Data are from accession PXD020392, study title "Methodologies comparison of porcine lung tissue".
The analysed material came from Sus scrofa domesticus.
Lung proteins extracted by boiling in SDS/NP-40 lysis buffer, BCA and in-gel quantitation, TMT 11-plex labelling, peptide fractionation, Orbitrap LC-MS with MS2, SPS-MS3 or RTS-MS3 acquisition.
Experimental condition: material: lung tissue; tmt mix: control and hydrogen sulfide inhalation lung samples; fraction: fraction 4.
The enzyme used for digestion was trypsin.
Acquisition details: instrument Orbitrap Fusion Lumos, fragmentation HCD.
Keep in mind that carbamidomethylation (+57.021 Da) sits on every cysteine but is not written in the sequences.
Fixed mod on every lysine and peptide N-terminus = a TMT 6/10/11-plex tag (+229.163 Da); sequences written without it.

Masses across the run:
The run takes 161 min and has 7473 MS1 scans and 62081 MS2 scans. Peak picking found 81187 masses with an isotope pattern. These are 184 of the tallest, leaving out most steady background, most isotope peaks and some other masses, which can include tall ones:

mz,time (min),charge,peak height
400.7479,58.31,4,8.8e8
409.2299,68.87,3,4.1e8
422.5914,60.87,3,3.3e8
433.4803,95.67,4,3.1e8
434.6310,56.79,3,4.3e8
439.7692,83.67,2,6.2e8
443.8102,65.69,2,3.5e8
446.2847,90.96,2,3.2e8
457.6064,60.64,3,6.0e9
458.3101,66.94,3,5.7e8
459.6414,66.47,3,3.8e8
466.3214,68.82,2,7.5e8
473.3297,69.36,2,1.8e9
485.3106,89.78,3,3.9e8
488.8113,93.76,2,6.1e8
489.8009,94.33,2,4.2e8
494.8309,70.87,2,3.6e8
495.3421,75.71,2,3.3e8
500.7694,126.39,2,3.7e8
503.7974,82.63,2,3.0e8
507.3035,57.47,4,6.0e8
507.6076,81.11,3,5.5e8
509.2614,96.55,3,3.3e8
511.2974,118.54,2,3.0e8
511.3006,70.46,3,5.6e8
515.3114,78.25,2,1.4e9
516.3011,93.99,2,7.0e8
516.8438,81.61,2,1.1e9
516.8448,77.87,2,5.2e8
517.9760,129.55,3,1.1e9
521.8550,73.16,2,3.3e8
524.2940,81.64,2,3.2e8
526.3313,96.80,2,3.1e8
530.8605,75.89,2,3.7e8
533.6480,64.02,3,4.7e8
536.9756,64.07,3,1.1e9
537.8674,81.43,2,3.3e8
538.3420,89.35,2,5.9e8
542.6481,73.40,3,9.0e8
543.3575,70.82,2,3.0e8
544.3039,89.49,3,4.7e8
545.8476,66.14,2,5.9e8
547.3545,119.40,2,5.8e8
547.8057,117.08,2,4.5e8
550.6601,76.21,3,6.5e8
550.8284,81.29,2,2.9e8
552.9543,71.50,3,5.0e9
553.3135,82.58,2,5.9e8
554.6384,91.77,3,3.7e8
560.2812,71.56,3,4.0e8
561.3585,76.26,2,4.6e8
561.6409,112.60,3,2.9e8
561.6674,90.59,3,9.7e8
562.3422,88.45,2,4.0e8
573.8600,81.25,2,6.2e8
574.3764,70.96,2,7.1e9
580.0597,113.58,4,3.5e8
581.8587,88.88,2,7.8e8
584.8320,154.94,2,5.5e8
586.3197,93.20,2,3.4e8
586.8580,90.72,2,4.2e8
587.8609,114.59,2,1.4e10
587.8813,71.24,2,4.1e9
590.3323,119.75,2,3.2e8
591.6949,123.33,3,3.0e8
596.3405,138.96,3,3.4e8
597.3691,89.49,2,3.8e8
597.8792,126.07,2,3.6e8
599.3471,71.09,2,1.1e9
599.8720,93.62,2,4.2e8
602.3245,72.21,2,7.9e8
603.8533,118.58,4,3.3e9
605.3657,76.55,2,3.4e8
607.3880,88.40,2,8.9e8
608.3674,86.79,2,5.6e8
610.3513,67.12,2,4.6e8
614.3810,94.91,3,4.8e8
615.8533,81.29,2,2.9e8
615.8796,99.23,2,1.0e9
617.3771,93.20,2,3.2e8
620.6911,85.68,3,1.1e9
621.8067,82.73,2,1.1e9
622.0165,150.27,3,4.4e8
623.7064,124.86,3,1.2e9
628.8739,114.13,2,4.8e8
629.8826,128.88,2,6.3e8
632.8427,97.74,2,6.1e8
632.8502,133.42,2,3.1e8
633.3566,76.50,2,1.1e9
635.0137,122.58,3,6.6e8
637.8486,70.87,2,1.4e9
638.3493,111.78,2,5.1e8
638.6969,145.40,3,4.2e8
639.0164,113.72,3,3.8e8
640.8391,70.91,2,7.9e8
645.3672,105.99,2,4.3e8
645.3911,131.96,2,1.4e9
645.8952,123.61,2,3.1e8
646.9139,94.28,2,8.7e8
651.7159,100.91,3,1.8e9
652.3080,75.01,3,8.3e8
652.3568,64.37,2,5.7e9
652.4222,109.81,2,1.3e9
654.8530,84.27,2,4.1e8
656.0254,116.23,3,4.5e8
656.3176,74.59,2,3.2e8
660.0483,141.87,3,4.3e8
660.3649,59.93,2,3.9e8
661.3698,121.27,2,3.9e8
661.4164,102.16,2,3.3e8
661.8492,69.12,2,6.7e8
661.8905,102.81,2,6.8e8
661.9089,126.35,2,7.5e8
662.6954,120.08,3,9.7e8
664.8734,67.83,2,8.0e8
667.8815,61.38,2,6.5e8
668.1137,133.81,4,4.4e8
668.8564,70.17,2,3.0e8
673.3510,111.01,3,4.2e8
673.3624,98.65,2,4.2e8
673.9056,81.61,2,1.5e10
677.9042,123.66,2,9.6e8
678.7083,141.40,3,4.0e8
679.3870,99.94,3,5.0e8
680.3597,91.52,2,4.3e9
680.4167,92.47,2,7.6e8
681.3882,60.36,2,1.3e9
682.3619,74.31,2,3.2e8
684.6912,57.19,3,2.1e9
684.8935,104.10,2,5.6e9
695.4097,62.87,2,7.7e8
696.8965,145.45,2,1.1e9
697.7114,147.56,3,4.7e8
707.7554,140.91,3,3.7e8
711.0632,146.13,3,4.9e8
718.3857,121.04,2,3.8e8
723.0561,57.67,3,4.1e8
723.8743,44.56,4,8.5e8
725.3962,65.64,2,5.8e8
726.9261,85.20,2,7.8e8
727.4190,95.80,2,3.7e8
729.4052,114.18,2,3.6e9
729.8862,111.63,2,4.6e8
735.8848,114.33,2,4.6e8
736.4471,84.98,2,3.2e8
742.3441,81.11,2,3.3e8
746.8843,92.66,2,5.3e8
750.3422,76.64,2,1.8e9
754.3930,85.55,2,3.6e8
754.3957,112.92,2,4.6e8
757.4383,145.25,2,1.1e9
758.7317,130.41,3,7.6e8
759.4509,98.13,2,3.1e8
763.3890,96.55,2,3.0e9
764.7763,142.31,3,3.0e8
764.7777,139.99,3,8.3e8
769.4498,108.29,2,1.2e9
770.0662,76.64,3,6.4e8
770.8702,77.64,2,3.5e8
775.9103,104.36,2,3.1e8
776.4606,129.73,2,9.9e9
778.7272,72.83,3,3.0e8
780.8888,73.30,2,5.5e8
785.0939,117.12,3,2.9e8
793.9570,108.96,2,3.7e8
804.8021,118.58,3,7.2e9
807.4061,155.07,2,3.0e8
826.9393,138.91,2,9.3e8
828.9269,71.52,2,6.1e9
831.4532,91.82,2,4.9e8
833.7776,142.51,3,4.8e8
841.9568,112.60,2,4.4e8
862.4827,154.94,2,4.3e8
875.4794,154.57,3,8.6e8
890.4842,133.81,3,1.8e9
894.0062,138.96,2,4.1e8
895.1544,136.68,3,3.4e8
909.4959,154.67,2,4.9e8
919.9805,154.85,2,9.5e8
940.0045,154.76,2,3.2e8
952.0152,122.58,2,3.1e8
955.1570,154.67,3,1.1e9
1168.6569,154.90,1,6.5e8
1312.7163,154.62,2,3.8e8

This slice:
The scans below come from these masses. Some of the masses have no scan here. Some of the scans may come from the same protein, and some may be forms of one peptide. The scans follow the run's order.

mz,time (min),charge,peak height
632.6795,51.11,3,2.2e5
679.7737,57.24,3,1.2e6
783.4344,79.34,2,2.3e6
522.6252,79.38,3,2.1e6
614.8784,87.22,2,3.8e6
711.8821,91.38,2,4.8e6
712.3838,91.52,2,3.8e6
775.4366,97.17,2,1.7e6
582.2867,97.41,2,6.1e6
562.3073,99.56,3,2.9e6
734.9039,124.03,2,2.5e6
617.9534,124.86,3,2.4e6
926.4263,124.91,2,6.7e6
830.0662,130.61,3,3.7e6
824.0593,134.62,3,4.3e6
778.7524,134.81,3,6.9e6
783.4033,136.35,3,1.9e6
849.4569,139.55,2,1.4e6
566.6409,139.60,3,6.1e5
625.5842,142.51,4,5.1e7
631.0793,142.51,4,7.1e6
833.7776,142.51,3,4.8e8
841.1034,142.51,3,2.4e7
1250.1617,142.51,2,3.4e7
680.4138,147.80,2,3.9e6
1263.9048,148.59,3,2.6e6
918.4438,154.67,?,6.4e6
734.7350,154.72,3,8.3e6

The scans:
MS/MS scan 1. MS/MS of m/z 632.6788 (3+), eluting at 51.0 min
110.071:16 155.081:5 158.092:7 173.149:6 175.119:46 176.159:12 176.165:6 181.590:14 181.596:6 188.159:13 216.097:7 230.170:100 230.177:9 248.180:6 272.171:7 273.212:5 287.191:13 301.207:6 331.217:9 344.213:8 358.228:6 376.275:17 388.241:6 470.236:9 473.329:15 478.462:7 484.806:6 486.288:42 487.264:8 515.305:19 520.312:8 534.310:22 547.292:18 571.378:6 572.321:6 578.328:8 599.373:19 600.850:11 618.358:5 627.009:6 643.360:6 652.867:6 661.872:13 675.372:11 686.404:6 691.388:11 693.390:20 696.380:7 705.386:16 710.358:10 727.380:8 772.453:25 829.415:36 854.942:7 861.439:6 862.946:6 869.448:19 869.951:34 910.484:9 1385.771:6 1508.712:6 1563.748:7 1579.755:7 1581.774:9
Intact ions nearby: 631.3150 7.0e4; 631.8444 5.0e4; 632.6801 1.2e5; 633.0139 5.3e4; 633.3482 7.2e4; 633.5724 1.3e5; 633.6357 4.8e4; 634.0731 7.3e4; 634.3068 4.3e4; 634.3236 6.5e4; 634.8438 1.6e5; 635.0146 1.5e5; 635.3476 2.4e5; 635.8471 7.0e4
ID: TSEYKPASSPSQR
P(correct): 99%
Protein: Kinesin family member 26B (KIF26B, A0A8D1J6X0)
Fragment assignments:
m/z 230.17: intact tag
m/z 175.12: y1
m/z 829.42: y8
m/z 534.31: b5^2
m/z 547.29: b3
m/z 705.39: b9^2
m/z 661.87: b8^2
m/z 675.37: y10^2
m/z 710.36: b4
m/z 331.22: b1
m/z 470.24: y4-17
m/z 487.26: y4
m/z 158.09: y1-17
m/z 696.38: b9-18^2
m/z 627.01: precursor-17^3
m/z 652.87: b8-18^2
m/z 618.36: b7^2

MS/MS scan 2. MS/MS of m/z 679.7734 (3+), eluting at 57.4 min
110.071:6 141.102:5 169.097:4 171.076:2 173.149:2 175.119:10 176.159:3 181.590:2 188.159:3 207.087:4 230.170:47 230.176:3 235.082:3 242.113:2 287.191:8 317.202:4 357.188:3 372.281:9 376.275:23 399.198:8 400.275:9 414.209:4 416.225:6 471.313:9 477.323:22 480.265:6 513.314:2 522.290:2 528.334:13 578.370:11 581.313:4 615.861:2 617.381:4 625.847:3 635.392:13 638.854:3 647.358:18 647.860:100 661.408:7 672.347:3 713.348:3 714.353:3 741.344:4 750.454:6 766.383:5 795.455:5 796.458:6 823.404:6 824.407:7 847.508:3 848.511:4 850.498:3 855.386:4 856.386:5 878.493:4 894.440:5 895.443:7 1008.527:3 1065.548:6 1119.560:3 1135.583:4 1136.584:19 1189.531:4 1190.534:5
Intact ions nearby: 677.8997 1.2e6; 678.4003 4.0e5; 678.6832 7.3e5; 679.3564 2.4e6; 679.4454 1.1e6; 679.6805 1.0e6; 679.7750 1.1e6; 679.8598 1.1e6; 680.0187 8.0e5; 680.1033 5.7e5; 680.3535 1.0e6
ID: none found

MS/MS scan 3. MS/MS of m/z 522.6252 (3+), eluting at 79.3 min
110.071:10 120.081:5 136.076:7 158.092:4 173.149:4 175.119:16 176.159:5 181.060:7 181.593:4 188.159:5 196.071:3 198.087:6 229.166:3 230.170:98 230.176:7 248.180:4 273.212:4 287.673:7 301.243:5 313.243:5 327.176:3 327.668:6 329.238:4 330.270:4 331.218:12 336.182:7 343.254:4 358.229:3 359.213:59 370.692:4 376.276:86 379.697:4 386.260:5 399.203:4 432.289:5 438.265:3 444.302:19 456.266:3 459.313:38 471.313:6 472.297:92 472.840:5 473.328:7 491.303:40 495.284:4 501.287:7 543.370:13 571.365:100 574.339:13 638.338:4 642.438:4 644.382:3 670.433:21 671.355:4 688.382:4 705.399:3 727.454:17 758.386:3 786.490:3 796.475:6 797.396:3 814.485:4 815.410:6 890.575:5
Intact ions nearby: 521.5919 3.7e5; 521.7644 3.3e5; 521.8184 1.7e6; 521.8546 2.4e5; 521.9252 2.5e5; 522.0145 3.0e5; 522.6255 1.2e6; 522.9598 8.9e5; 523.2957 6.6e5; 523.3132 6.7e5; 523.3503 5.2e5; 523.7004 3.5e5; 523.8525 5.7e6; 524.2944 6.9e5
ID: EIVVGSNM(+15.99)DK
P(correct): 99%
Protein: cyclin-dependent kinase (CDK11, A0A5G2QF59)
Fragment assignments:
m/z 571.37: b3
m/z 230.17: intact tag
m/z 472.30: b2
m/z 376.28: y1
m/z 359.21: b1
m/z 491.30: y2
m/z 670.43: b4
m/z 444.30: a2
m/z 727.45: b5
m/z 543.37: a3
m/z 574.34: y3-64
m/z 331.22: a1
m/z 796.48: b6-18
m/z 638.34: y3
m/z 688.38: y4-64
m/z 814.49: b6
m/z 642.44: a4
m/z 786.49: a6

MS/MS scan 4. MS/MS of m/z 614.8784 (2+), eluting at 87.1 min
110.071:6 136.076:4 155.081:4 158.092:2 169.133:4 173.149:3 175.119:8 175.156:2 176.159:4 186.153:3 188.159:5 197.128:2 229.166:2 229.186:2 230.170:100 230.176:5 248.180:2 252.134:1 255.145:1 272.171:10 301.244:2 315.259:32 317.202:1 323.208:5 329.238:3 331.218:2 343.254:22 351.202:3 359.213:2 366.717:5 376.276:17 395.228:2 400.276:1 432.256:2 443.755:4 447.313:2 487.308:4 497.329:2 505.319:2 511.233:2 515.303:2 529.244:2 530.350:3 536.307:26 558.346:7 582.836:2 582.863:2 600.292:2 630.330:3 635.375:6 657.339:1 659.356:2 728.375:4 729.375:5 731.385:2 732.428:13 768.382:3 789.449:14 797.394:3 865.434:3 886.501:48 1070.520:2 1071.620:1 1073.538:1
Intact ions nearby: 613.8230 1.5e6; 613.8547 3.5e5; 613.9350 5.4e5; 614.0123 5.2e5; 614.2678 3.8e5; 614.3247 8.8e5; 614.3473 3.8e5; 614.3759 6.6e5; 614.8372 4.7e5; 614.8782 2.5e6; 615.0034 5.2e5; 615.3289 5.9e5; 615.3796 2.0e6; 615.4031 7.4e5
ID: IPGPVCK
P(correct): 85%
Protein: Ribosome biogenesis protein BRX1 homolog (A0A8D0QVF2)
Fragment assignments:
m/z 230.17: intact tag
m/z 886.50: y6
m/z 315.26: a1
m/z 536.31: y2
m/z 343.25: b1
m/z 376.28: y1
m/z 789.45: y5
m/z 732.43: y4
m/z 635.38: y3
m/z 366.72: y4^2
m/z 155.08: internal PG
m/z 169.13: internal PV-28
m/z 443.76: y6^2
m/z 351.20: internal PGPV
m/z 511.23: internal PGPVC
m/z 395.23: y5^2
m/z 497.33: b3
m/z 197.13: internal PV
m/z 252.13: internal PGP

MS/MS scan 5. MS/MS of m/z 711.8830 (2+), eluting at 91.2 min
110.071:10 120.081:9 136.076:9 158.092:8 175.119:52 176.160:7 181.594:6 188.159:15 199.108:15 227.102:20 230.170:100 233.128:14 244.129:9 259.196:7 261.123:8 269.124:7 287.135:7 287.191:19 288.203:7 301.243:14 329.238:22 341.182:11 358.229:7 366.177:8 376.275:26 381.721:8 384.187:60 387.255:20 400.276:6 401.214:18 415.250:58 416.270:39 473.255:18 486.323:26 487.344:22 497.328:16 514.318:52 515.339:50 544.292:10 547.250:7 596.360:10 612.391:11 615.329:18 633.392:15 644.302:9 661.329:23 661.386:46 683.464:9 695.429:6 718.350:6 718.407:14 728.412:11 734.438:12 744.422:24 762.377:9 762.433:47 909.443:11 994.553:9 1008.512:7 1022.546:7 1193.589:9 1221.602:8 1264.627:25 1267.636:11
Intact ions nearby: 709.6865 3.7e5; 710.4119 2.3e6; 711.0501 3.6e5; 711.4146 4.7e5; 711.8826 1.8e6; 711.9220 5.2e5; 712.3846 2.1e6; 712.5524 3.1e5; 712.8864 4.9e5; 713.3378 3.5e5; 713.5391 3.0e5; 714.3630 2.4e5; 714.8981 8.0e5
ID: GQVFTPYPER
P(correct): 99%
Protein: FAST kinase domain-containing protein 4 (TBRG4, Q7YS91)
Fragment assignments:
m/z 230.17: intact tag
m/z 384.19: y3-17
m/z 415.25: b2
m/z 514.32: b3
m/z 175.12: y1
m/z 762.43: b5
m/z 661.39: b4
m/z 486.32: a3
m/z 744.42: b5-18
m/z 661.33: y5
m/z 227.10: internal PE
m/z 387.26: a2
m/z 287.19: b1
m/z 401.21: y3
m/z 633.39: a4
m/z 199.11: internal TP
m/z 233.13: internal PY-28
m/z 734.44: a5
m/z 909.44: y7
m/z 644.30: y5-17
m/z 120.08: F immonium
m/z 762.38: y6
m/z 136.08: Y immonium
m/z 994.55: a7
m/z 158.09: y1-17
m/z 261.12: internal PY
m/z 1008.51: y8
m/z 1022.55: b7
m/z 259.20: a1
m/z 287.14: y2-17
m/z 547.25: y4-17

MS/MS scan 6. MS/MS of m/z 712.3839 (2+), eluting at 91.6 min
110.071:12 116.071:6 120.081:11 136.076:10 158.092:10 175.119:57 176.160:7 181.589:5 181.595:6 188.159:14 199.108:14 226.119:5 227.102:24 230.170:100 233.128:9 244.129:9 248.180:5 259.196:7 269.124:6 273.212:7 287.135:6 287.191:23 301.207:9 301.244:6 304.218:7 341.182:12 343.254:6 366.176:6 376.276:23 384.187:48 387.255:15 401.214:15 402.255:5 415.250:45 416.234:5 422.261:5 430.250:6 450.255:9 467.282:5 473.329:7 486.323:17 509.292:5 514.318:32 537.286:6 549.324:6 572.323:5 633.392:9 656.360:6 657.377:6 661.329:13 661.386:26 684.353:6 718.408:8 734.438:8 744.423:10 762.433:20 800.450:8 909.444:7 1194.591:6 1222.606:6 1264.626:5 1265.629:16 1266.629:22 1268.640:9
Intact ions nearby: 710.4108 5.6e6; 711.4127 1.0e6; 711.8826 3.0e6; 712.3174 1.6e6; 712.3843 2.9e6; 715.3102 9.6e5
ID: GQVFTPYPER picked at isotope +1
P(correct): 99%
Protein: FAST kinase domain-containing protein 4 (TBRG4, Q7YS91)
Fragment assignments:
m/z 230.17: intact tag
m/z 175.12: y1
m/z 384.19: y3-17
m/z 415.25: b2
m/z 514.32: b3
m/z 661.39: b4
m/z 227.10: internal PE
m/z 287.19: b1
m/z 762.43: b5
m/z 486.32: a3
m/z 387.26: a2
m/z 401.21: y3
m/z 199.11: internal TP
m/z 661.33: y5
m/z 120.08: F immonium
m/z 744.42: b5-18
m/z 158.09: y1-17
m/z 136.08: Y immonium
m/z 633.39: a4
m/z 734.44: a5
m/z 259.20: a1
m/z 909.44: y7
m/z 287.14: y2-17

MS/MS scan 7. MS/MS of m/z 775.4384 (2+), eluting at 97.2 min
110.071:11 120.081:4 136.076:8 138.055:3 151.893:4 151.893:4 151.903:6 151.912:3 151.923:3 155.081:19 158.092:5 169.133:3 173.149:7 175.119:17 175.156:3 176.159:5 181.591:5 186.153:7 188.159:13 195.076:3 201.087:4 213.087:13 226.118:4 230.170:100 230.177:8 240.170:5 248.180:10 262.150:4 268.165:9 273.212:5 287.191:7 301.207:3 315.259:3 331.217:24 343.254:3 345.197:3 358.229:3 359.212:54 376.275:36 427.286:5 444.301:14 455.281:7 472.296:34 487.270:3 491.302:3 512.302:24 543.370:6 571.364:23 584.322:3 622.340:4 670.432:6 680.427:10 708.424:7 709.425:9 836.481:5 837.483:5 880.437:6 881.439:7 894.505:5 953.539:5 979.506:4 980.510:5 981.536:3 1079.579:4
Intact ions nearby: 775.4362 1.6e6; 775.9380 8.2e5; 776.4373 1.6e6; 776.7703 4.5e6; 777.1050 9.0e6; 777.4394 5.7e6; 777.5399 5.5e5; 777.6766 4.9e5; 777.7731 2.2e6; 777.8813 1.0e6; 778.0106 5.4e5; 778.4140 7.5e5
Relative to scan 3, this peptide measures about 15.99 Da lighter. Recurring here: scan 3's b1, b2, b3, b4, y1 and y2. Shifted by that mass: that scan's y3 to 622.34.
ID: EIVVGSNMDK
P(correct): 99%
Protein: cyclin-dependent kinase (CDK11, A0A5G2QF59)
Fragment assignments:
m/z 230.17: intact tag
m/z 359.21: b1
m/z 376.28: y1
m/z 472.30: b2
m/z 331.22: a1
m/z 571.36: b3
m/z 444.30: a2
m/z 881.44: y6+i
m/z 880.44: y6
m/z 670.43: b4
m/z 543.37: a3
m/z 622.34: y3
m/z 979.51: y7
m/z 491.30: y2

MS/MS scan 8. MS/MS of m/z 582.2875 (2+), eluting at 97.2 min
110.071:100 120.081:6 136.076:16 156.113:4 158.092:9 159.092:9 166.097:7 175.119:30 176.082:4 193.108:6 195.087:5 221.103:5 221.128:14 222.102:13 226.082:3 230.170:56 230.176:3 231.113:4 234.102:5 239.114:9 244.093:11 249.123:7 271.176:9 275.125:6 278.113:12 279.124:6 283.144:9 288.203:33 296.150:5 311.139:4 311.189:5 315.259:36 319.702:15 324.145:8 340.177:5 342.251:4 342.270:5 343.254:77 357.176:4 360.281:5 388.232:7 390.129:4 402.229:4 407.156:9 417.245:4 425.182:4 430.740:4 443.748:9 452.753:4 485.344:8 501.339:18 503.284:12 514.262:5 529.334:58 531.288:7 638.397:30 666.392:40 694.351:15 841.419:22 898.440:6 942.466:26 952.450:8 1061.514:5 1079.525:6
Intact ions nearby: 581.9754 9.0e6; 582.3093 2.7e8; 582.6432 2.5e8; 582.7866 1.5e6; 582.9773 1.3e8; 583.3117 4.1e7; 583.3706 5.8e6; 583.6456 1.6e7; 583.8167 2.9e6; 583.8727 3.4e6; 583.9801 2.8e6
ID: unknown

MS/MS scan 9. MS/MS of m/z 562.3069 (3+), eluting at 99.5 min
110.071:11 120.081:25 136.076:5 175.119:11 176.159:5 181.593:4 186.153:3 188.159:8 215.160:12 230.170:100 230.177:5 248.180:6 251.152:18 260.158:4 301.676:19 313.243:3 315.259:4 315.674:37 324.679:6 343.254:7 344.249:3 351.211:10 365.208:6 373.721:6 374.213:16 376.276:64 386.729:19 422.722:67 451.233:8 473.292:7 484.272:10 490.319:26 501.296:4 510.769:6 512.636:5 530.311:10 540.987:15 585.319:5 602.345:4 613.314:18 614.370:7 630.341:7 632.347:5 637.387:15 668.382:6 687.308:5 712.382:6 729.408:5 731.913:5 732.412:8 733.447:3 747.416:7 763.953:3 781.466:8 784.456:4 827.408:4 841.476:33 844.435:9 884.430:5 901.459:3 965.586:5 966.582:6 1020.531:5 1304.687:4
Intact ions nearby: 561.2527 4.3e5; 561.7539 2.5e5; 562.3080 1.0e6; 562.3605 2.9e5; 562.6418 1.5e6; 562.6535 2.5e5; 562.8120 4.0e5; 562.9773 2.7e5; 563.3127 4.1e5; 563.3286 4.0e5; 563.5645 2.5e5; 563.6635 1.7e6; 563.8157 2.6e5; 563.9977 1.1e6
ID: RDEVN(+0.98)GFFNK
P(correct): 99%
Protein: Thromboxane-A synthase (TBXAS1, P47787)
Fragment assignments:
m/z 230.17: intact tag
m/z 422.72: b5^2
m/z 376.28: y1
m/z 315.67: b3^2
m/z 841.48: y5
m/z 490.32: y2
m/z 120.08: F immonium
m/z 251.15: b2^2
m/z 613.31: b3-17
m/z 637.39: y3
m/z 484.27: b2-17
m/z 844.44: b5
m/z 451.23: b6^2
m/z 630.34: b3
m/z 473.29: y2-17
m/z 712.38: b4-17
m/z 365.21: b4^2
m/z 729.41: b4
m/z 884.43: b6-17
m/z 827.41: b5-17
m/z 784.46: y4
m/z 602.35: a3
m/z 501.30: b2
m/z 901.46: b6

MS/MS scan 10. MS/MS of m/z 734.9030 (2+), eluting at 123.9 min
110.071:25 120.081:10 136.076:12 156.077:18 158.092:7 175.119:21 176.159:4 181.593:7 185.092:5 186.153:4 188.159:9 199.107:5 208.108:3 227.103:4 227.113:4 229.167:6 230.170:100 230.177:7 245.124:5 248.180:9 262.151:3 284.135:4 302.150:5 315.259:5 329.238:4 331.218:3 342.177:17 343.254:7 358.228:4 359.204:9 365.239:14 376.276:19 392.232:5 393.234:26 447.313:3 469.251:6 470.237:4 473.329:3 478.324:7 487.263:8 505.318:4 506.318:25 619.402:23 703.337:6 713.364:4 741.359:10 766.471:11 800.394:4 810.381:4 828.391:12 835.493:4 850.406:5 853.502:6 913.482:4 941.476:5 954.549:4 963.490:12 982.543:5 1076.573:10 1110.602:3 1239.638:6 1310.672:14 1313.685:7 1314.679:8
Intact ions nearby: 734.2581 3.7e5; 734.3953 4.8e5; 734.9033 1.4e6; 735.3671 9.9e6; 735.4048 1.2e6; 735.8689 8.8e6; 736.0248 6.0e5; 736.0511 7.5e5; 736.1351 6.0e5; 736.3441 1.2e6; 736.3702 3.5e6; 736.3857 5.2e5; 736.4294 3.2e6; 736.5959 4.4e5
ID: YLLFSEQPSR
P(correct): 99%
Protein: Tetratricopeptide repeat protein 19, mitochondrial (A0A4X1V7Z8)
Fragment assignments:
m/z 230.17: intact tag
m/z 393.23: b1
m/z 506.32: b2
m/z 619.40: b3
m/z 175.12: y1
m/z 342.18: y3-17
m/z 365.24: a1
m/z 136.08: Y immonium
m/z 963.49: y8
m/z 766.47: b4
m/z 1076.57: y9
m/z 120.08: F immonium
m/z 359.20: y3
m/z 487.26: y4
m/z 158.09: y1-17
m/z 478.32: a2
m/z 853.50: b5
m/z 703.34: y6
m/z 469.25: y4-18
m/z 850.41: y7
m/z 185.09: internal PS
m/z 982.54: b6
m/z 245.12: y2-17
m/z 835.49: b5-18
m/z 470.24: y4-17
m/z 954.55: a6
m/z 1110.60: b7
m/z 262.15: y2

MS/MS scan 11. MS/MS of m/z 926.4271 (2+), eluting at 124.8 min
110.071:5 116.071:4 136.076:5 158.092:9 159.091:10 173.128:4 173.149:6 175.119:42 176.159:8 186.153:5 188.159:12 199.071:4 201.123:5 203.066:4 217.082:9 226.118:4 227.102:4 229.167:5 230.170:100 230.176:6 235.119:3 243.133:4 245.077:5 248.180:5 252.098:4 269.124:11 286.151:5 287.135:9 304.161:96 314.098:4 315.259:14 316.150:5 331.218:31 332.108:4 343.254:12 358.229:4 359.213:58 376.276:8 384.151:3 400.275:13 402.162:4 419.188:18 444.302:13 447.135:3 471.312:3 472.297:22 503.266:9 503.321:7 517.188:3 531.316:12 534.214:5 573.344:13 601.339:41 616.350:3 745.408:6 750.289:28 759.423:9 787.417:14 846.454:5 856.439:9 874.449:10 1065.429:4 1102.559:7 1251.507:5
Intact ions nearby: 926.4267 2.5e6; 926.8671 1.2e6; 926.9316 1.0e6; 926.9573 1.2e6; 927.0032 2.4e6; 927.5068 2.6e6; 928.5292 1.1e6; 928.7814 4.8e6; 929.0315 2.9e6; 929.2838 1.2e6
ID: EIEWSLDSEDDER
P(correct): 99%
Protein: Ig-like domain-containing protein (A0A8D1NW00)
Fragment assignments:
m/z 230.17: intact tag
m/z 304.16: y2
m/z 359.21: b1
m/z 175.12: y1
m/z 601.34: b3
m/z 331.22: a1
m/z 750.29: y6
m/z 472.30: b2
m/z 419.19: y3
m/z 787.42: b4
m/z 444.30: a2
m/z 573.34: a3
m/z 874.45: b5
m/z 159.09: W immonium
m/z 287.14: y2-17
m/z 856.44: b5-18
m/z 217.08: internal SE
m/z 158.09: y1-17
m/z 759.42: a4
m/z 1102.56: b7
m/z 286.15: y2-18
m/z 534.21: y4
m/z 201.12: internal SL
m/z 316.15: internal SLD
m/z 245.08: internal ED
m/z 1251.51: y10
m/z 846.45: a5
m/z 1065.43: y9
m/z 402.16: y3-17
m/z 243.13: internal IE
m/z 203.07: internal DS
m/z 173.13: internal SL-28
m/z 314.10: internal DSE-18
m/z 332.11: internal DSE
m/z 199.07: internal SE-18
m/z 517.19: y4-17
m/z 447.14: internal DSED

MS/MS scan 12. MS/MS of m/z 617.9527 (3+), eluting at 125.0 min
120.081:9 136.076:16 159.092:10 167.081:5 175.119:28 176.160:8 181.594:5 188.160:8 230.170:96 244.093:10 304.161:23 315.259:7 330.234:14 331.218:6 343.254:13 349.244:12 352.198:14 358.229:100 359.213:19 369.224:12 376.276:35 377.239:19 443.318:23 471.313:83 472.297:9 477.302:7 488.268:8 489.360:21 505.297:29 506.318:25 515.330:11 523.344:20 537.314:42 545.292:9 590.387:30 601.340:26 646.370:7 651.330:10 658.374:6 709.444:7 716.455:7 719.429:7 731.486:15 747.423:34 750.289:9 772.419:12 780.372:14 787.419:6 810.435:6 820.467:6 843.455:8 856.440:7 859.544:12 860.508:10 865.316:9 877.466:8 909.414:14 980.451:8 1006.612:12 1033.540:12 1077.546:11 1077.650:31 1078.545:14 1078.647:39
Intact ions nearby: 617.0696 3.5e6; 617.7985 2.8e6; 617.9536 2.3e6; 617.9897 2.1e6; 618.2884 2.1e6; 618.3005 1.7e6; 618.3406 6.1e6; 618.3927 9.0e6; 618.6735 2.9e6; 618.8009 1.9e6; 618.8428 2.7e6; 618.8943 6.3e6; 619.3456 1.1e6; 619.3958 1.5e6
The same neutral mass as scan 11, at another charge and at about the same time. The peaks in common include that scan's b1, b2, b3, b4, y1, y2 and y6.
ID: EIEWSLDSEDDER
P(correct): 90%
Protein: Ig-like domain-containing protein (A0A8D1NW00)
Fragment assignments:
m/z 230.17: intact tag
m/z 175.12: y1
m/z 601.34: b3
m/z 304.16: y2
m/z 359.21: b1
m/z 159.09: W immonium
m/z 865.32: y7
m/z 750.29: y6
m/z 472.30: b2
m/z 856.44: b5-18
m/z 331.22: a1
m/z 787.42: b4
Probable second peptide in the scan: SNGYEEAYSVFK (3+, m/z 617.99): y1 376.28, b3 488.27, y2 523.34, b4 651.33, y4 709.44, b5 780.37, b6 909.41, b7 980.45

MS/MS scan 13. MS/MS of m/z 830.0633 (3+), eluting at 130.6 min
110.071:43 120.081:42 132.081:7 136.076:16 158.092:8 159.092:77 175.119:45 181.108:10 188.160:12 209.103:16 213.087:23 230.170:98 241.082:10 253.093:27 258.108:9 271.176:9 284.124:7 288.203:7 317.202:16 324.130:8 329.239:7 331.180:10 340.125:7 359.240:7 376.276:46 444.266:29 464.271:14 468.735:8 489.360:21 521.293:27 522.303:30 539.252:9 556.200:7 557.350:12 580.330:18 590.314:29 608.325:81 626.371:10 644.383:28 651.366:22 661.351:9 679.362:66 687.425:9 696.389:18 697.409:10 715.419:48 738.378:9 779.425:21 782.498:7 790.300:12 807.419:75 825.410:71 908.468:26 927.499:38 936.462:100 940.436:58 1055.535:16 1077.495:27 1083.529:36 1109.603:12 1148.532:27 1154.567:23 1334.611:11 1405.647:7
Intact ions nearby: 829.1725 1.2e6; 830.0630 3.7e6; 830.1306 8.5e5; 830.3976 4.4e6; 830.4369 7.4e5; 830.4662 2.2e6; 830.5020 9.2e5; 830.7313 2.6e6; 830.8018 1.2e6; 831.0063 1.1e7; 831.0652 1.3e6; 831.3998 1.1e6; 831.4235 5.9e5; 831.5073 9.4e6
ID: SFGSAQEFAWAHDSSEYAIR
P(correct): 99%
Protein: Coatomer subunit beta' (COPB2, A0A8D1C0Z3)
Fragment assignments:
m/z 936.46: b7
m/z 230.17: intact tag
m/z 608.33: b4
m/z 159.09: W immonium
m/z 807.42: b6
m/z 825.41: y7
m/z 679.36: b5
m/z 940.44: y8
m/z 175.12: y1
m/z 110.07: H immonium
m/z 120.08: F immonium
m/z 1083.53: b8
m/z 522.30: y4
m/z 590.31: b4-18
m/z 253.09: internal HD
m/z 1077.50: y9
m/z 1148.53: y10
m/z 521.29: b3
m/z 908.47: a7
m/z 1154.57: b9
m/z 651.37: a5
m/z 779.43: a6
m/z 580.33: a4
m/z 209.10: internal AH
m/z 136.08: Y immonium
m/z 317.20: b1
m/z 1055.54: a8
m/z 464.27: b2
m/z 1334.61: y11
m/z 181.11: internal AH-28
m/z 271.18: y2-17
m/z 661.35: b5-18
m/z 258.11: internal QE
m/z 738.38: y6
m/z 539.25: y9^2
m/z 158.09: y1-17
m/z 324.13: internal AHD
m/z 288.20: y2
m/z 1405.65: y12
m/z 340.13: internal HDS
m/z 359.24: y3

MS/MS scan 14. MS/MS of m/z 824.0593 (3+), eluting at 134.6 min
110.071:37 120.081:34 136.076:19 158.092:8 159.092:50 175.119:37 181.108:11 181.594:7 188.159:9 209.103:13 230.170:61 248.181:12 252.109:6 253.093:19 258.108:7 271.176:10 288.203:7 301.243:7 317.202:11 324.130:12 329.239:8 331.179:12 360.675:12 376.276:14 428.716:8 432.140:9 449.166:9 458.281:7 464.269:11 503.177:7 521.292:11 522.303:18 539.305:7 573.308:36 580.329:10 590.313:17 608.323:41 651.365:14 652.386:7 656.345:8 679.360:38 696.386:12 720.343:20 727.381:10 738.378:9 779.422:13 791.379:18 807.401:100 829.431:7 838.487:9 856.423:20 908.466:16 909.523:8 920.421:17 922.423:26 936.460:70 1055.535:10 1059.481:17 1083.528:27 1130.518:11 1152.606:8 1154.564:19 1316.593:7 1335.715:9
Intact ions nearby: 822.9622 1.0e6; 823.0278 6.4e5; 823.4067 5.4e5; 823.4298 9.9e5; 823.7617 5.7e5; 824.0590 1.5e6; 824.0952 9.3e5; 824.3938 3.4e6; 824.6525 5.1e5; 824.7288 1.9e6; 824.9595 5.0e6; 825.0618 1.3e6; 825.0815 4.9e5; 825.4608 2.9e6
Against scan 13, this peptide measures about 18.01 Da lighter. Shared peaks include that scan's b5, b7, b8, b9, y1, y2, y4 and y6. Moved by the same mass: scan 13's y7 to 807.40, y8 to 922.42, y9 to 1059.48, y10 to 1130.52, y11 to 1316.59.
ID: SFGSAQEFAWAHDS(-18.01)SEYAIR
P(correct): 80%
Other possibilities: SFGSAQEFAWAHDSS(-18.01)EYAIR, 5%
Protein: Coatomer subunit beta' (COPB2, A0A8D1C0Z3)
Fragment assignments, assuming the first:
m/z 807.40: y7
m/z 936.46: b7
m/z 230.17: intact tag
m/z 159.09: W immonium
m/z 608.32: b4
m/z 679.36: b5
m/z 175.12: y1
m/z 110.07: H immonium
m/z 120.08: F immonium
m/z 1083.53: b8
m/z 922.42: y8
m/z 136.08: Y immonium
m/z 1154.56: b9
m/z 253.09: internal HD
m/z 522.30: y4
m/z 1059.48: y9
m/z 590.31: b4-18
m/z 908.47: a7
m/z 651.37: a5
m/z 209.10: internal AH
m/z 324.13: internal AHD
m/z 317.20: b1
m/z 1130.52: y10
m/z 521.29: b3
m/z 181.11: internal AH-28
m/z 464.27: b2
m/z 580.33: a4
m/z 1055.54: a8
m/z 271.18: y2-17
m/z 738.38: y6
m/z 449.17: internal S(-18.01)SEY
m/z 158.09: y1-17
m/z 288.20: y2
m/z 258.11: internal QE
m/z 1316.59: y11

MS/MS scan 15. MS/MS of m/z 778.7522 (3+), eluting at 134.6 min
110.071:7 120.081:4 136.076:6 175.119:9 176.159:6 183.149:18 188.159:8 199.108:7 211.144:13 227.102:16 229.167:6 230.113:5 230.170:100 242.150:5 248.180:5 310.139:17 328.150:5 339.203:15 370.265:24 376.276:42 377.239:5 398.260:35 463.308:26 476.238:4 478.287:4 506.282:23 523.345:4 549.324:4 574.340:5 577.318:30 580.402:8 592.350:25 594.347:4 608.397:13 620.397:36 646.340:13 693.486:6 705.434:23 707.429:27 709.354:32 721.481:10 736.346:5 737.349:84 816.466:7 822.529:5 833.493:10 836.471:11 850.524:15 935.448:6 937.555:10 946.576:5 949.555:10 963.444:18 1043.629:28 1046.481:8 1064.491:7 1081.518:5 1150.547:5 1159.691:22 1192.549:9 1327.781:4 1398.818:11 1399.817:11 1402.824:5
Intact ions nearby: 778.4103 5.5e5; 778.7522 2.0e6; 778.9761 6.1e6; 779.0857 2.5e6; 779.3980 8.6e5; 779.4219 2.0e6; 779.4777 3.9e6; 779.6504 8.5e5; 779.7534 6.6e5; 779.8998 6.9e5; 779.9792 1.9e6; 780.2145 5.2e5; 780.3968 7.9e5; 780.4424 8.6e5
ID: FEACPETQVPLQLESK
P(correct): 99%
Protein: Thromboxane-A synthase (TBXAS1, P47787)
Fragment assignments:
m/z 230.17: intact tag
m/z 737.35: b4
m/z 376.28: y1
m/z 709.35: a4
m/z 577.32: b3
m/z 1043.63: y7
m/z 463.31: y2
m/z 592.35: y3
m/z 506.28: b2
m/z 705.43: y4
m/z 963.44: b6
m/z 310.14: internal PET-18
m/z 339.20: internal PLQ
m/z 833.49: y5
m/z 1192.55: b8
m/z 1046.48: b7-18
m/z 816.47: y5-17
m/z 1064.49: b7
m/z 935.45: a6
m/z 377.24: b1
m/z 328.15: internal PET
m/z 574.34: y3-18
m/z 946.58: y6
m/z 120.08: F immonium
m/z 478.29: a2
m/z 549.32: a3

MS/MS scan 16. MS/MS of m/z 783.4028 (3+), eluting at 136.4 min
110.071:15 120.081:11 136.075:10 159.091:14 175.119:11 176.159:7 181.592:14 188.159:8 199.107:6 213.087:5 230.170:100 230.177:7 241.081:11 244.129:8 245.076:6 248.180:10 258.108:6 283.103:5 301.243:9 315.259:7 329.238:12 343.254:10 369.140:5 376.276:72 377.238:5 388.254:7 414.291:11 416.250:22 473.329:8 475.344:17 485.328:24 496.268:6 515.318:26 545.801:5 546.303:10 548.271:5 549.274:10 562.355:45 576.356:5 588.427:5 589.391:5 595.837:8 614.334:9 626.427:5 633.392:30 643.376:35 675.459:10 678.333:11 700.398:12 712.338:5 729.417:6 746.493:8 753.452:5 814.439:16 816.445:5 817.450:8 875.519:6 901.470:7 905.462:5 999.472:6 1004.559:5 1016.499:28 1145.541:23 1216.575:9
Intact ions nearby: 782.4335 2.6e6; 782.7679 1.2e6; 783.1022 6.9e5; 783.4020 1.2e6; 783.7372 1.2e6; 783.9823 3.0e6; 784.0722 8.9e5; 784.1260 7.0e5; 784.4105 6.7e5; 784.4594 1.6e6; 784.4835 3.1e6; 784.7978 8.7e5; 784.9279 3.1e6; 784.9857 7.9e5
ID: WVQGNSDEAQEELAWK
P(correct): 99%
Protein: A-kinase anchor protein 10, mitochondrial (AKAP10, P57770)
Fragment assignments:
m/z 230.17: intact tag
m/z 376.28: y1
m/z 562.36: y2
m/z 643.38: b3
m/z 633.39: y3
m/z 1016.50: b7
m/z 515.32: b2
m/z 1145.54: b8
m/z 416.25: b1
m/z 814.44: b5
m/z 159.09: W immonium
m/z 700.40: b4
m/z 1216.58: b9
m/z 901.47: b6
m/z 388.25: a1
m/z 245.08: internal DE
m/z 258.11: internal QE
m/z 999.47: b7-17
m/z 875.52: y5
m/z 1004.56: y6
Probable second peptide in the scan: IAAPM(+15.99)SPEENEAIASIVK (3+, m/z 782.10): b2 414.29, y2 475.34, b3 485.33, y3 588.43, y4 675.46, b5 729.42, y5 746.49, b6 816.45

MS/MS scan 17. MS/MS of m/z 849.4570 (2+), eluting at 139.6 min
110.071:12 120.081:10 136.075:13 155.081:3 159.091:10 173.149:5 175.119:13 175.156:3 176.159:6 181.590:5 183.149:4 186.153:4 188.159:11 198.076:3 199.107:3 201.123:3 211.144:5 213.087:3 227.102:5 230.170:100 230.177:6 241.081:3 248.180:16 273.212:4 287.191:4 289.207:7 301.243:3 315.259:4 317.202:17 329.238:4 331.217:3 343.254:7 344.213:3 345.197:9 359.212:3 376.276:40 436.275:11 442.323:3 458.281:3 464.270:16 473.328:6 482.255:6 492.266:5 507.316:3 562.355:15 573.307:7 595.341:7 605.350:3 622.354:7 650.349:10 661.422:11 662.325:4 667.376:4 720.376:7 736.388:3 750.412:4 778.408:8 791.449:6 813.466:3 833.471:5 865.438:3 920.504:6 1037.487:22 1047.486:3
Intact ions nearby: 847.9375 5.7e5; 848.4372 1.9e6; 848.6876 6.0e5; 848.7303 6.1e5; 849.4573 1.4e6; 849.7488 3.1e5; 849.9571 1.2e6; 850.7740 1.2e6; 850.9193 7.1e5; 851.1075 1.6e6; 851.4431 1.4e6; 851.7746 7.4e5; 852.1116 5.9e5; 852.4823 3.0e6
ID: SFWQSGDVWK
P(correct): 99%
Protein: Sterile alpha motif domain-containing protein 9 (LOC100519098, A0A8D1A6R8)
Fragment assignments:
m/z 230.17: intact tag
m/z 376.28: y1
m/z 1037.49: b7
m/z 317.20: b1
m/z 464.27: b2
m/z 562.36: y2
m/z 661.42: y3
m/z 436.28: a2
m/z 120.08: F immonium
m/z 650.35: b3
m/z 159.09: W immonium
m/z 778.41: b4
m/z 622.35: a3
m/z 289.21: a1
m/z 920.50: y6
m/z 833.47: y5
m/z 750.41: a4
m/z 865.44: b5

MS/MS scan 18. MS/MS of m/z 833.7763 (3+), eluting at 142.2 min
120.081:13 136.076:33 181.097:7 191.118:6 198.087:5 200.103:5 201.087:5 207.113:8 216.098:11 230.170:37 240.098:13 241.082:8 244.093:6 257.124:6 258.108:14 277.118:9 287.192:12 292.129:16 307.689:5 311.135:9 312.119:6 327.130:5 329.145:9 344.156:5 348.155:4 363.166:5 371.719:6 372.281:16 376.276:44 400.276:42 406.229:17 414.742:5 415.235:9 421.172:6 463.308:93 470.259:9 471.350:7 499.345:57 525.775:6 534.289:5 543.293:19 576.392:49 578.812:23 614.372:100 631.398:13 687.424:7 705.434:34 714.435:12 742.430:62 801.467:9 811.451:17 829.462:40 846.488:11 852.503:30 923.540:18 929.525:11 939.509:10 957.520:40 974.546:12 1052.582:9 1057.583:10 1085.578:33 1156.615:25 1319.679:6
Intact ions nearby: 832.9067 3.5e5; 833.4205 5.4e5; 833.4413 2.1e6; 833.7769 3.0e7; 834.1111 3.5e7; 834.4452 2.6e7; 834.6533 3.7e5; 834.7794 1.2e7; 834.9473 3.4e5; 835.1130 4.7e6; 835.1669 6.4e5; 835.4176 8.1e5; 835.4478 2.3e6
ID: GIVDQSQQAYQEAFEISK
P(correct): 99%
Protein: Tyrosine 3-monooxygenase/tryptophan 5-monooxygenase activation protein zeta (YWHAZ, A0A8D0K004)
Fragment assignments:
m/z 614.37: b4
m/z 463.31: y2
m/z 742.43: b5
m/z 499.35: b3
m/z 576.39: y3
m/z 376.28: y1
m/z 400.28: b2
m/z 957.52: b7
m/z 829.46: b6
m/z 230.17: intact tag
m/z 705.43: y4
m/z 136.08: Y immonium
m/z 1085.58: b8
m/z 852.50: y5
m/z 1156.62: b9
m/z 923.54: y6
m/z 811.45: b6-18
m/z 292.13: internal YQ
m/z 372.28: a2
m/z 258.11: internal QE
m/z 240.10: internal QE-18
m/z 120.08: F immonium
m/z 287.19: b1
m/z 714.44: a5
m/z 929.53: a7
m/z 216.10: internal QS
m/z 1057.58: a8
m/z 939.51: b7-18
m/z 801.47: a6
m/z 329.15: internal QEA
m/z 1052.58: y7
m/z 277.12: internal FE
m/z 311.14: internal QEA-18
m/z 471.35: a3
m/z 687.42: y4-18
m/z 421.17: internal YQE
m/z 1319.68: b10
m/z 257.12: internal QQ
m/z 244.09: internal DQ
m/z 363.17: internal QAY
m/z 200.10: internal QA
m/z 201.09: internal EA
m/z 198.09: internal QS-18
m/z 344.16: internal QSQ
m/z 348.16: internal EAF

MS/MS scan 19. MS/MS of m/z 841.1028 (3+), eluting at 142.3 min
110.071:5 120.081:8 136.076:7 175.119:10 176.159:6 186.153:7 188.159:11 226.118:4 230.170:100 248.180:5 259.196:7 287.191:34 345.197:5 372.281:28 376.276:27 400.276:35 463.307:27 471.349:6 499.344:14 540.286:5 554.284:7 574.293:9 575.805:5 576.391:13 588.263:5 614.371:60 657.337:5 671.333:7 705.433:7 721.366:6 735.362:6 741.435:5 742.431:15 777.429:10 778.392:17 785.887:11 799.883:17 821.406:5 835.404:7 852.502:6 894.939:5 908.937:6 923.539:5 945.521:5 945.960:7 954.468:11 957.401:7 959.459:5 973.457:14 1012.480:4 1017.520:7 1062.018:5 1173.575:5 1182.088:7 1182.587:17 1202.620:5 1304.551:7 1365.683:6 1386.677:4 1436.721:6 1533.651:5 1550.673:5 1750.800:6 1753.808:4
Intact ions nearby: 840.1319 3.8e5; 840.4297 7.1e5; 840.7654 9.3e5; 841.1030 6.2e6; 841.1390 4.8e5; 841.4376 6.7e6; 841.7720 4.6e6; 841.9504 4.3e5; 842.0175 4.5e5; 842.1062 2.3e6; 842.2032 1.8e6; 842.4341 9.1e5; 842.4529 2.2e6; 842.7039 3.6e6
Relative to scan 18, this peptide measures about 21.98 Da heavier. The peaks in common include that scan's b4, b5, y1, y2, y3, y4, y5 and y6.
ID: GIVDQSQQAYQEAFEISK plus a sodium ion in place of a proton (+21.982 Da), site not determined
P(correct): 90%
Protein: Tyrosine 3-monooxygenase/tryptophan 5-monooxygenase activation protein zeta (YWHAZ, A0A8D0K004)
Fragment assignments:
m/z 230.17: intact tag
m/z 614.37: b4
m/z 400.28: b2
m/z 287.19: b1
m/z 372.28: a2
m/z 376.28: y1
m/z 463.31: y2
m/z 742.43: b5
m/z 499.34: b3
m/z 576.39: y3
m/z 954.47: y14^2
m/z 120.08: F immonium
m/z 259.20: a1
m/z 705.43: y4
m/z 136.08: Y immonium
m/z 945.96: y14-17^2
m/z 1436.72: y10
m/z 1365.68: y9
m/z 471.35: a3
m/z 852.50: y5
m/z 1202.62: y8
m/z 923.54: y6

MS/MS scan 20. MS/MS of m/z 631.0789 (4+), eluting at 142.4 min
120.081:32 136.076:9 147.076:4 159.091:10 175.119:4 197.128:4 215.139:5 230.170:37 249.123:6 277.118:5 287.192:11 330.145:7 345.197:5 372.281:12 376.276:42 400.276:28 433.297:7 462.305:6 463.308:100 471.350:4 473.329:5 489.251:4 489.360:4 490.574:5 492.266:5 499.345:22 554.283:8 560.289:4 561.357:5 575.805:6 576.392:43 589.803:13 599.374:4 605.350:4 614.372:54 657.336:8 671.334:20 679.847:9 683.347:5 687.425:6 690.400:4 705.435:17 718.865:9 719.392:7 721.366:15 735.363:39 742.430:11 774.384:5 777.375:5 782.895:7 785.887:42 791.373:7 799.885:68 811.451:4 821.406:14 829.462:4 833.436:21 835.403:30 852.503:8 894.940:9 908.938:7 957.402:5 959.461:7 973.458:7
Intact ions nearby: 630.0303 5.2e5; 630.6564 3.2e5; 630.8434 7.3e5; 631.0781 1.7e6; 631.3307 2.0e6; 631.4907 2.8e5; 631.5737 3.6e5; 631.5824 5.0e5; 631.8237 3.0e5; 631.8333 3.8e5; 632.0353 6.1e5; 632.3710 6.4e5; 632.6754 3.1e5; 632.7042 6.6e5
The same neutral mass as scan 19, at another charge and at about the same time. Shared peaks include scan 19's b3, b4, b5, y1, y2, y3, y4 and y5.
ID: GIVDQSQQAYQEAFEISK with a sodium ion in place of a proton (+21.982 Da); the site is not settled
P(correct): 90%
Protein: Tyrosine 3-monooxygenase/tryptophan 5-monooxygenase activation protein zeta (YWHAZ, A0A8D0K004)
Fragment assignments:
m/z 463.31: y2
m/z 614.37: b4
m/z 576.39: y3
m/z 376.28: y1
m/z 230.17: intact tag
m/z 120.08: F immonium
m/z 400.28: b2
m/z 499.35: b3
m/z 705.44: y4
m/z 372.28: a2
m/z 742.43: b5
m/z 287.19: b1
m/z 718.87: y10^2
m/z 136.08: Y immonium
m/z 852.50: y5
m/z 782.90: y11^2
m/z 687.43: y4-18
m/z 249.12: internal FE-28
m/z 277.12: internal FE
m/z 683.35: y9^2
m/z 774.38: y11-17^2
m/z 829.46: b6
m/z 811.45: b6-18
m/z 471.35: a3

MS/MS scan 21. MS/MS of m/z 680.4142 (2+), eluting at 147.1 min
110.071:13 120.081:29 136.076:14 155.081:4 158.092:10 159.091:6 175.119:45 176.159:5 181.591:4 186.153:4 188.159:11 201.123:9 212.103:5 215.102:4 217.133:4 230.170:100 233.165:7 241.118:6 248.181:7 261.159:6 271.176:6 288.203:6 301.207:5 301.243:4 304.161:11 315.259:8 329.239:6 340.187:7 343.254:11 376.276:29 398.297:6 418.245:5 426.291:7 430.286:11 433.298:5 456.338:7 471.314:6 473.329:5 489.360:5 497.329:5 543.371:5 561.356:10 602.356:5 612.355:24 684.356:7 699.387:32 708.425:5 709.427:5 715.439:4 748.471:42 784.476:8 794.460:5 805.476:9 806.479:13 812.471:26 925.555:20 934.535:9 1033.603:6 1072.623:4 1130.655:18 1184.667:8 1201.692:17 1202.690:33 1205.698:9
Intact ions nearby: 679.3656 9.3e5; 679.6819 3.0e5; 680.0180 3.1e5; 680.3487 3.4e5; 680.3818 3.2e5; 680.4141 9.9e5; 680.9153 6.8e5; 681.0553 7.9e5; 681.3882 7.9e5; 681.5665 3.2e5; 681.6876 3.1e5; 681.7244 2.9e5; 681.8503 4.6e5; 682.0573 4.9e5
ID: PVADSILFLR
P(correct): 99%
Protein: Thromboxane-A synthase (TBXAS1, P47787)
Fragment assignments:
m/z 230.17: intact tag
m/z 175.12: y1
m/z 748.47: y6
m/z 699.39: b5
m/z 120.08: F immonium
m/z 812.47: b6
m/z 612.36: b4
m/z 925.56: b7
m/z 158.09: y1-17
m/z 934.54: y8
m/z 784.48: a6
m/z 426.29: b2
m/z 271.18: y2-17
m/z 1033.60: y9
m/z 288.20: y2
m/z 398.30: a2
m/z 497.33: b3
m/z 418.25: y3-17
m/z 794.46: b6-18
m/z 1072.62: b8

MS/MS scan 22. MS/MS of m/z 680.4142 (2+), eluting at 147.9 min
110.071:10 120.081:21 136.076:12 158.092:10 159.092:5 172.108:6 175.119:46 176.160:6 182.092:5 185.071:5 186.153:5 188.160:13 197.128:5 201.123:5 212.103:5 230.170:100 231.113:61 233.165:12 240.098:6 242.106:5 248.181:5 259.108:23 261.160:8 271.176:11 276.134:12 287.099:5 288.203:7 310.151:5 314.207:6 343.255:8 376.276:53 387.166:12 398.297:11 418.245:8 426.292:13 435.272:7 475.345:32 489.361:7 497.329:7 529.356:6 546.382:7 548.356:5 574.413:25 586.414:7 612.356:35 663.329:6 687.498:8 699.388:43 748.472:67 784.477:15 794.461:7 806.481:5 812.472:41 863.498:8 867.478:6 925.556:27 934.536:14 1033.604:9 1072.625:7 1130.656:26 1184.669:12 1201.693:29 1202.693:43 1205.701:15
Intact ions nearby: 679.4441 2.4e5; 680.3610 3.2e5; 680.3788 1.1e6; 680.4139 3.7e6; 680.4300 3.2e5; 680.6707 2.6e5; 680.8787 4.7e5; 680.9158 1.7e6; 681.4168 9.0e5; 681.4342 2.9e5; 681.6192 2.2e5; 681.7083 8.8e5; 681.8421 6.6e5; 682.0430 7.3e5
The same precursor as scan 21. Recurring here: scan 21's b6, b7, b8, y1, y2, y6, y8 and y9.
ID: PVADSILFLR
P(correct): 99%
Protein: Thromboxane-A synthase (TBXAS1, P47787)
Fragment assignments:
m/z 230.17: intact tag
m/z 748.47: y6
m/z 175.12: y1
m/z 699.39: b5
m/z 812.47: b6
m/z 612.36: b4
m/z 925.56: b7
m/z 120.08: F immonium
m/z 784.48: a6
m/z 934.54: y8
m/z 426.29: b2
m/z 398.30: a2
m/z 271.18: y2-17
m/z 158.09: y1-17
m/z 1033.60: y9
m/z 863.50: y7
m/z 418.25: y3-17
m/z 497.33: b3
m/z 794.46: b6-18
m/z 435.27: y3
m/z 1072.63: b8
m/z 288.20: y2
m/z 314.21: internal SIL
m/z 548.36: y4

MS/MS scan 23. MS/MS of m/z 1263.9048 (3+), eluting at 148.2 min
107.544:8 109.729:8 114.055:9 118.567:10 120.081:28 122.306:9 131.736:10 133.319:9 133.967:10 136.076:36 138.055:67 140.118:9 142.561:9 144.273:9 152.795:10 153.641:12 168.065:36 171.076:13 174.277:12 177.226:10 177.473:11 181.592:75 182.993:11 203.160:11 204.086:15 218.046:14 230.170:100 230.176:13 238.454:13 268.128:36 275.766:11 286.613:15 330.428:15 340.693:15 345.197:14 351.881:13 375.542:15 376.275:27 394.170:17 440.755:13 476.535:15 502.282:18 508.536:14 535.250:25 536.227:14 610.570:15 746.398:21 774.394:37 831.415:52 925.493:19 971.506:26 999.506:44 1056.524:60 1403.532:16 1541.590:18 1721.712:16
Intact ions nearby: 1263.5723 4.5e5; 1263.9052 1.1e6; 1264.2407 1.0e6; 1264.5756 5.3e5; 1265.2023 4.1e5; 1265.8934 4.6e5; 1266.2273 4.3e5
ID: unassigned

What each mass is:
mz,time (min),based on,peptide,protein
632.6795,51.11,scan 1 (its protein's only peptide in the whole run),TSEYKPASSPSQR,KIF26B (rests on one peptide)
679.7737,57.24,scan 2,unlabelled,-
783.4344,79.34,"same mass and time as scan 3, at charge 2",EIVVGSNM(+15.99)DK,CDK11
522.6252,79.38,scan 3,EIVVGSNM(+15.99)DK,CDK11
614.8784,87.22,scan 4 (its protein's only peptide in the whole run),IPGPVCK,Ribosome biogenesis protein BRX1 homolog (A0A8D0QVF2) (rests on one peptide)
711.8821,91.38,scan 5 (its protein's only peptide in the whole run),GQVFTPYPER,TBRG4 (rests on one peptide)
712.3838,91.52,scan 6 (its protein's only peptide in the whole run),GQVFTPYPER picked at isotope +1,TBRG4 (rests on one peptide)
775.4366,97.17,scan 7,EIVVGSNMDK,CDK11
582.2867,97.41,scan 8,unlabelled,-
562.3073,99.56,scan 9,RDEVN(+0.98)GFFNK,TBXAS1
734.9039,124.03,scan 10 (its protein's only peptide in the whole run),YLLFSEQPSR,"Tetratricopeptide repeat protein 19, mitochondrial (A0A4X1V7Z8) (rests on one peptide)"
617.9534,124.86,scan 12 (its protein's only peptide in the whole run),EIEWSLDSEDDER,Ig-like domain-containing protein (A0A8D1NW00) (rests on one peptide)
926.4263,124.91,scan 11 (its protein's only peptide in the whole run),EIEWSLDSEDDER,Ig-like domain-containing protein (A0A8D1NW00) (rests on one peptide)
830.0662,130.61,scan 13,SFGSAQEFAWAHDSSEYAIR,COPB2
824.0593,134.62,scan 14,SFGSAQEFAWAHDS(-18.01)SEYAIR (site uncertain),COPB2
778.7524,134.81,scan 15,FEACPETQVPLQLESK,TBXAS1
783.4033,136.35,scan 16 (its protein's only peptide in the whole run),WVQGNSDEAQEELAWK,AKAP10 (rests on one peptide)
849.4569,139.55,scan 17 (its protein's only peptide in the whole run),SFWQSGDVWK,Sterile alpha motif domain-containing protein 9 (A0A8D1A6R8) (rests on one peptide)
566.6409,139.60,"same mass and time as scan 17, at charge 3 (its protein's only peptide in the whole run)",SFWQSGDVWK,Sterile alpha motif domain-containing protein 9 (A0A8D1A6R8) (rests on one peptide)
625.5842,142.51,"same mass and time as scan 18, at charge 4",GIVDQSQQAYQEAFEISK,YWHAZ
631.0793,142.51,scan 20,"GIVDQSQQAYQEAFEISK, carrying a sodium ion in place of a proton (+21.982 Da) at an undetermined site",YWHAZ
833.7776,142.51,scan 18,GIVDQSQQAYQEAFEISK,YWHAZ
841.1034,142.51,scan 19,GIVDQSQQAYQEAFEISK + a sodium ion in place of a proton (+21.982 Da) (site open),YWHAZ
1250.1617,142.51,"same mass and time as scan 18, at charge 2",GIVDQSQQAYQEAFEISK,YWHAZ
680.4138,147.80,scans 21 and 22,PVADSILFLR,TBXAS1
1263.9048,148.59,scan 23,unlabelled,-
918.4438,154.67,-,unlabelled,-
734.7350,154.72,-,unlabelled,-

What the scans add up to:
- Scans 9, 15, 21 and 22: 3 peptides of Thromboxane-A synthase (TBXAS1, P47787). These scans cover residues 119-128, 248-257 and 503-518 of its 534 residues.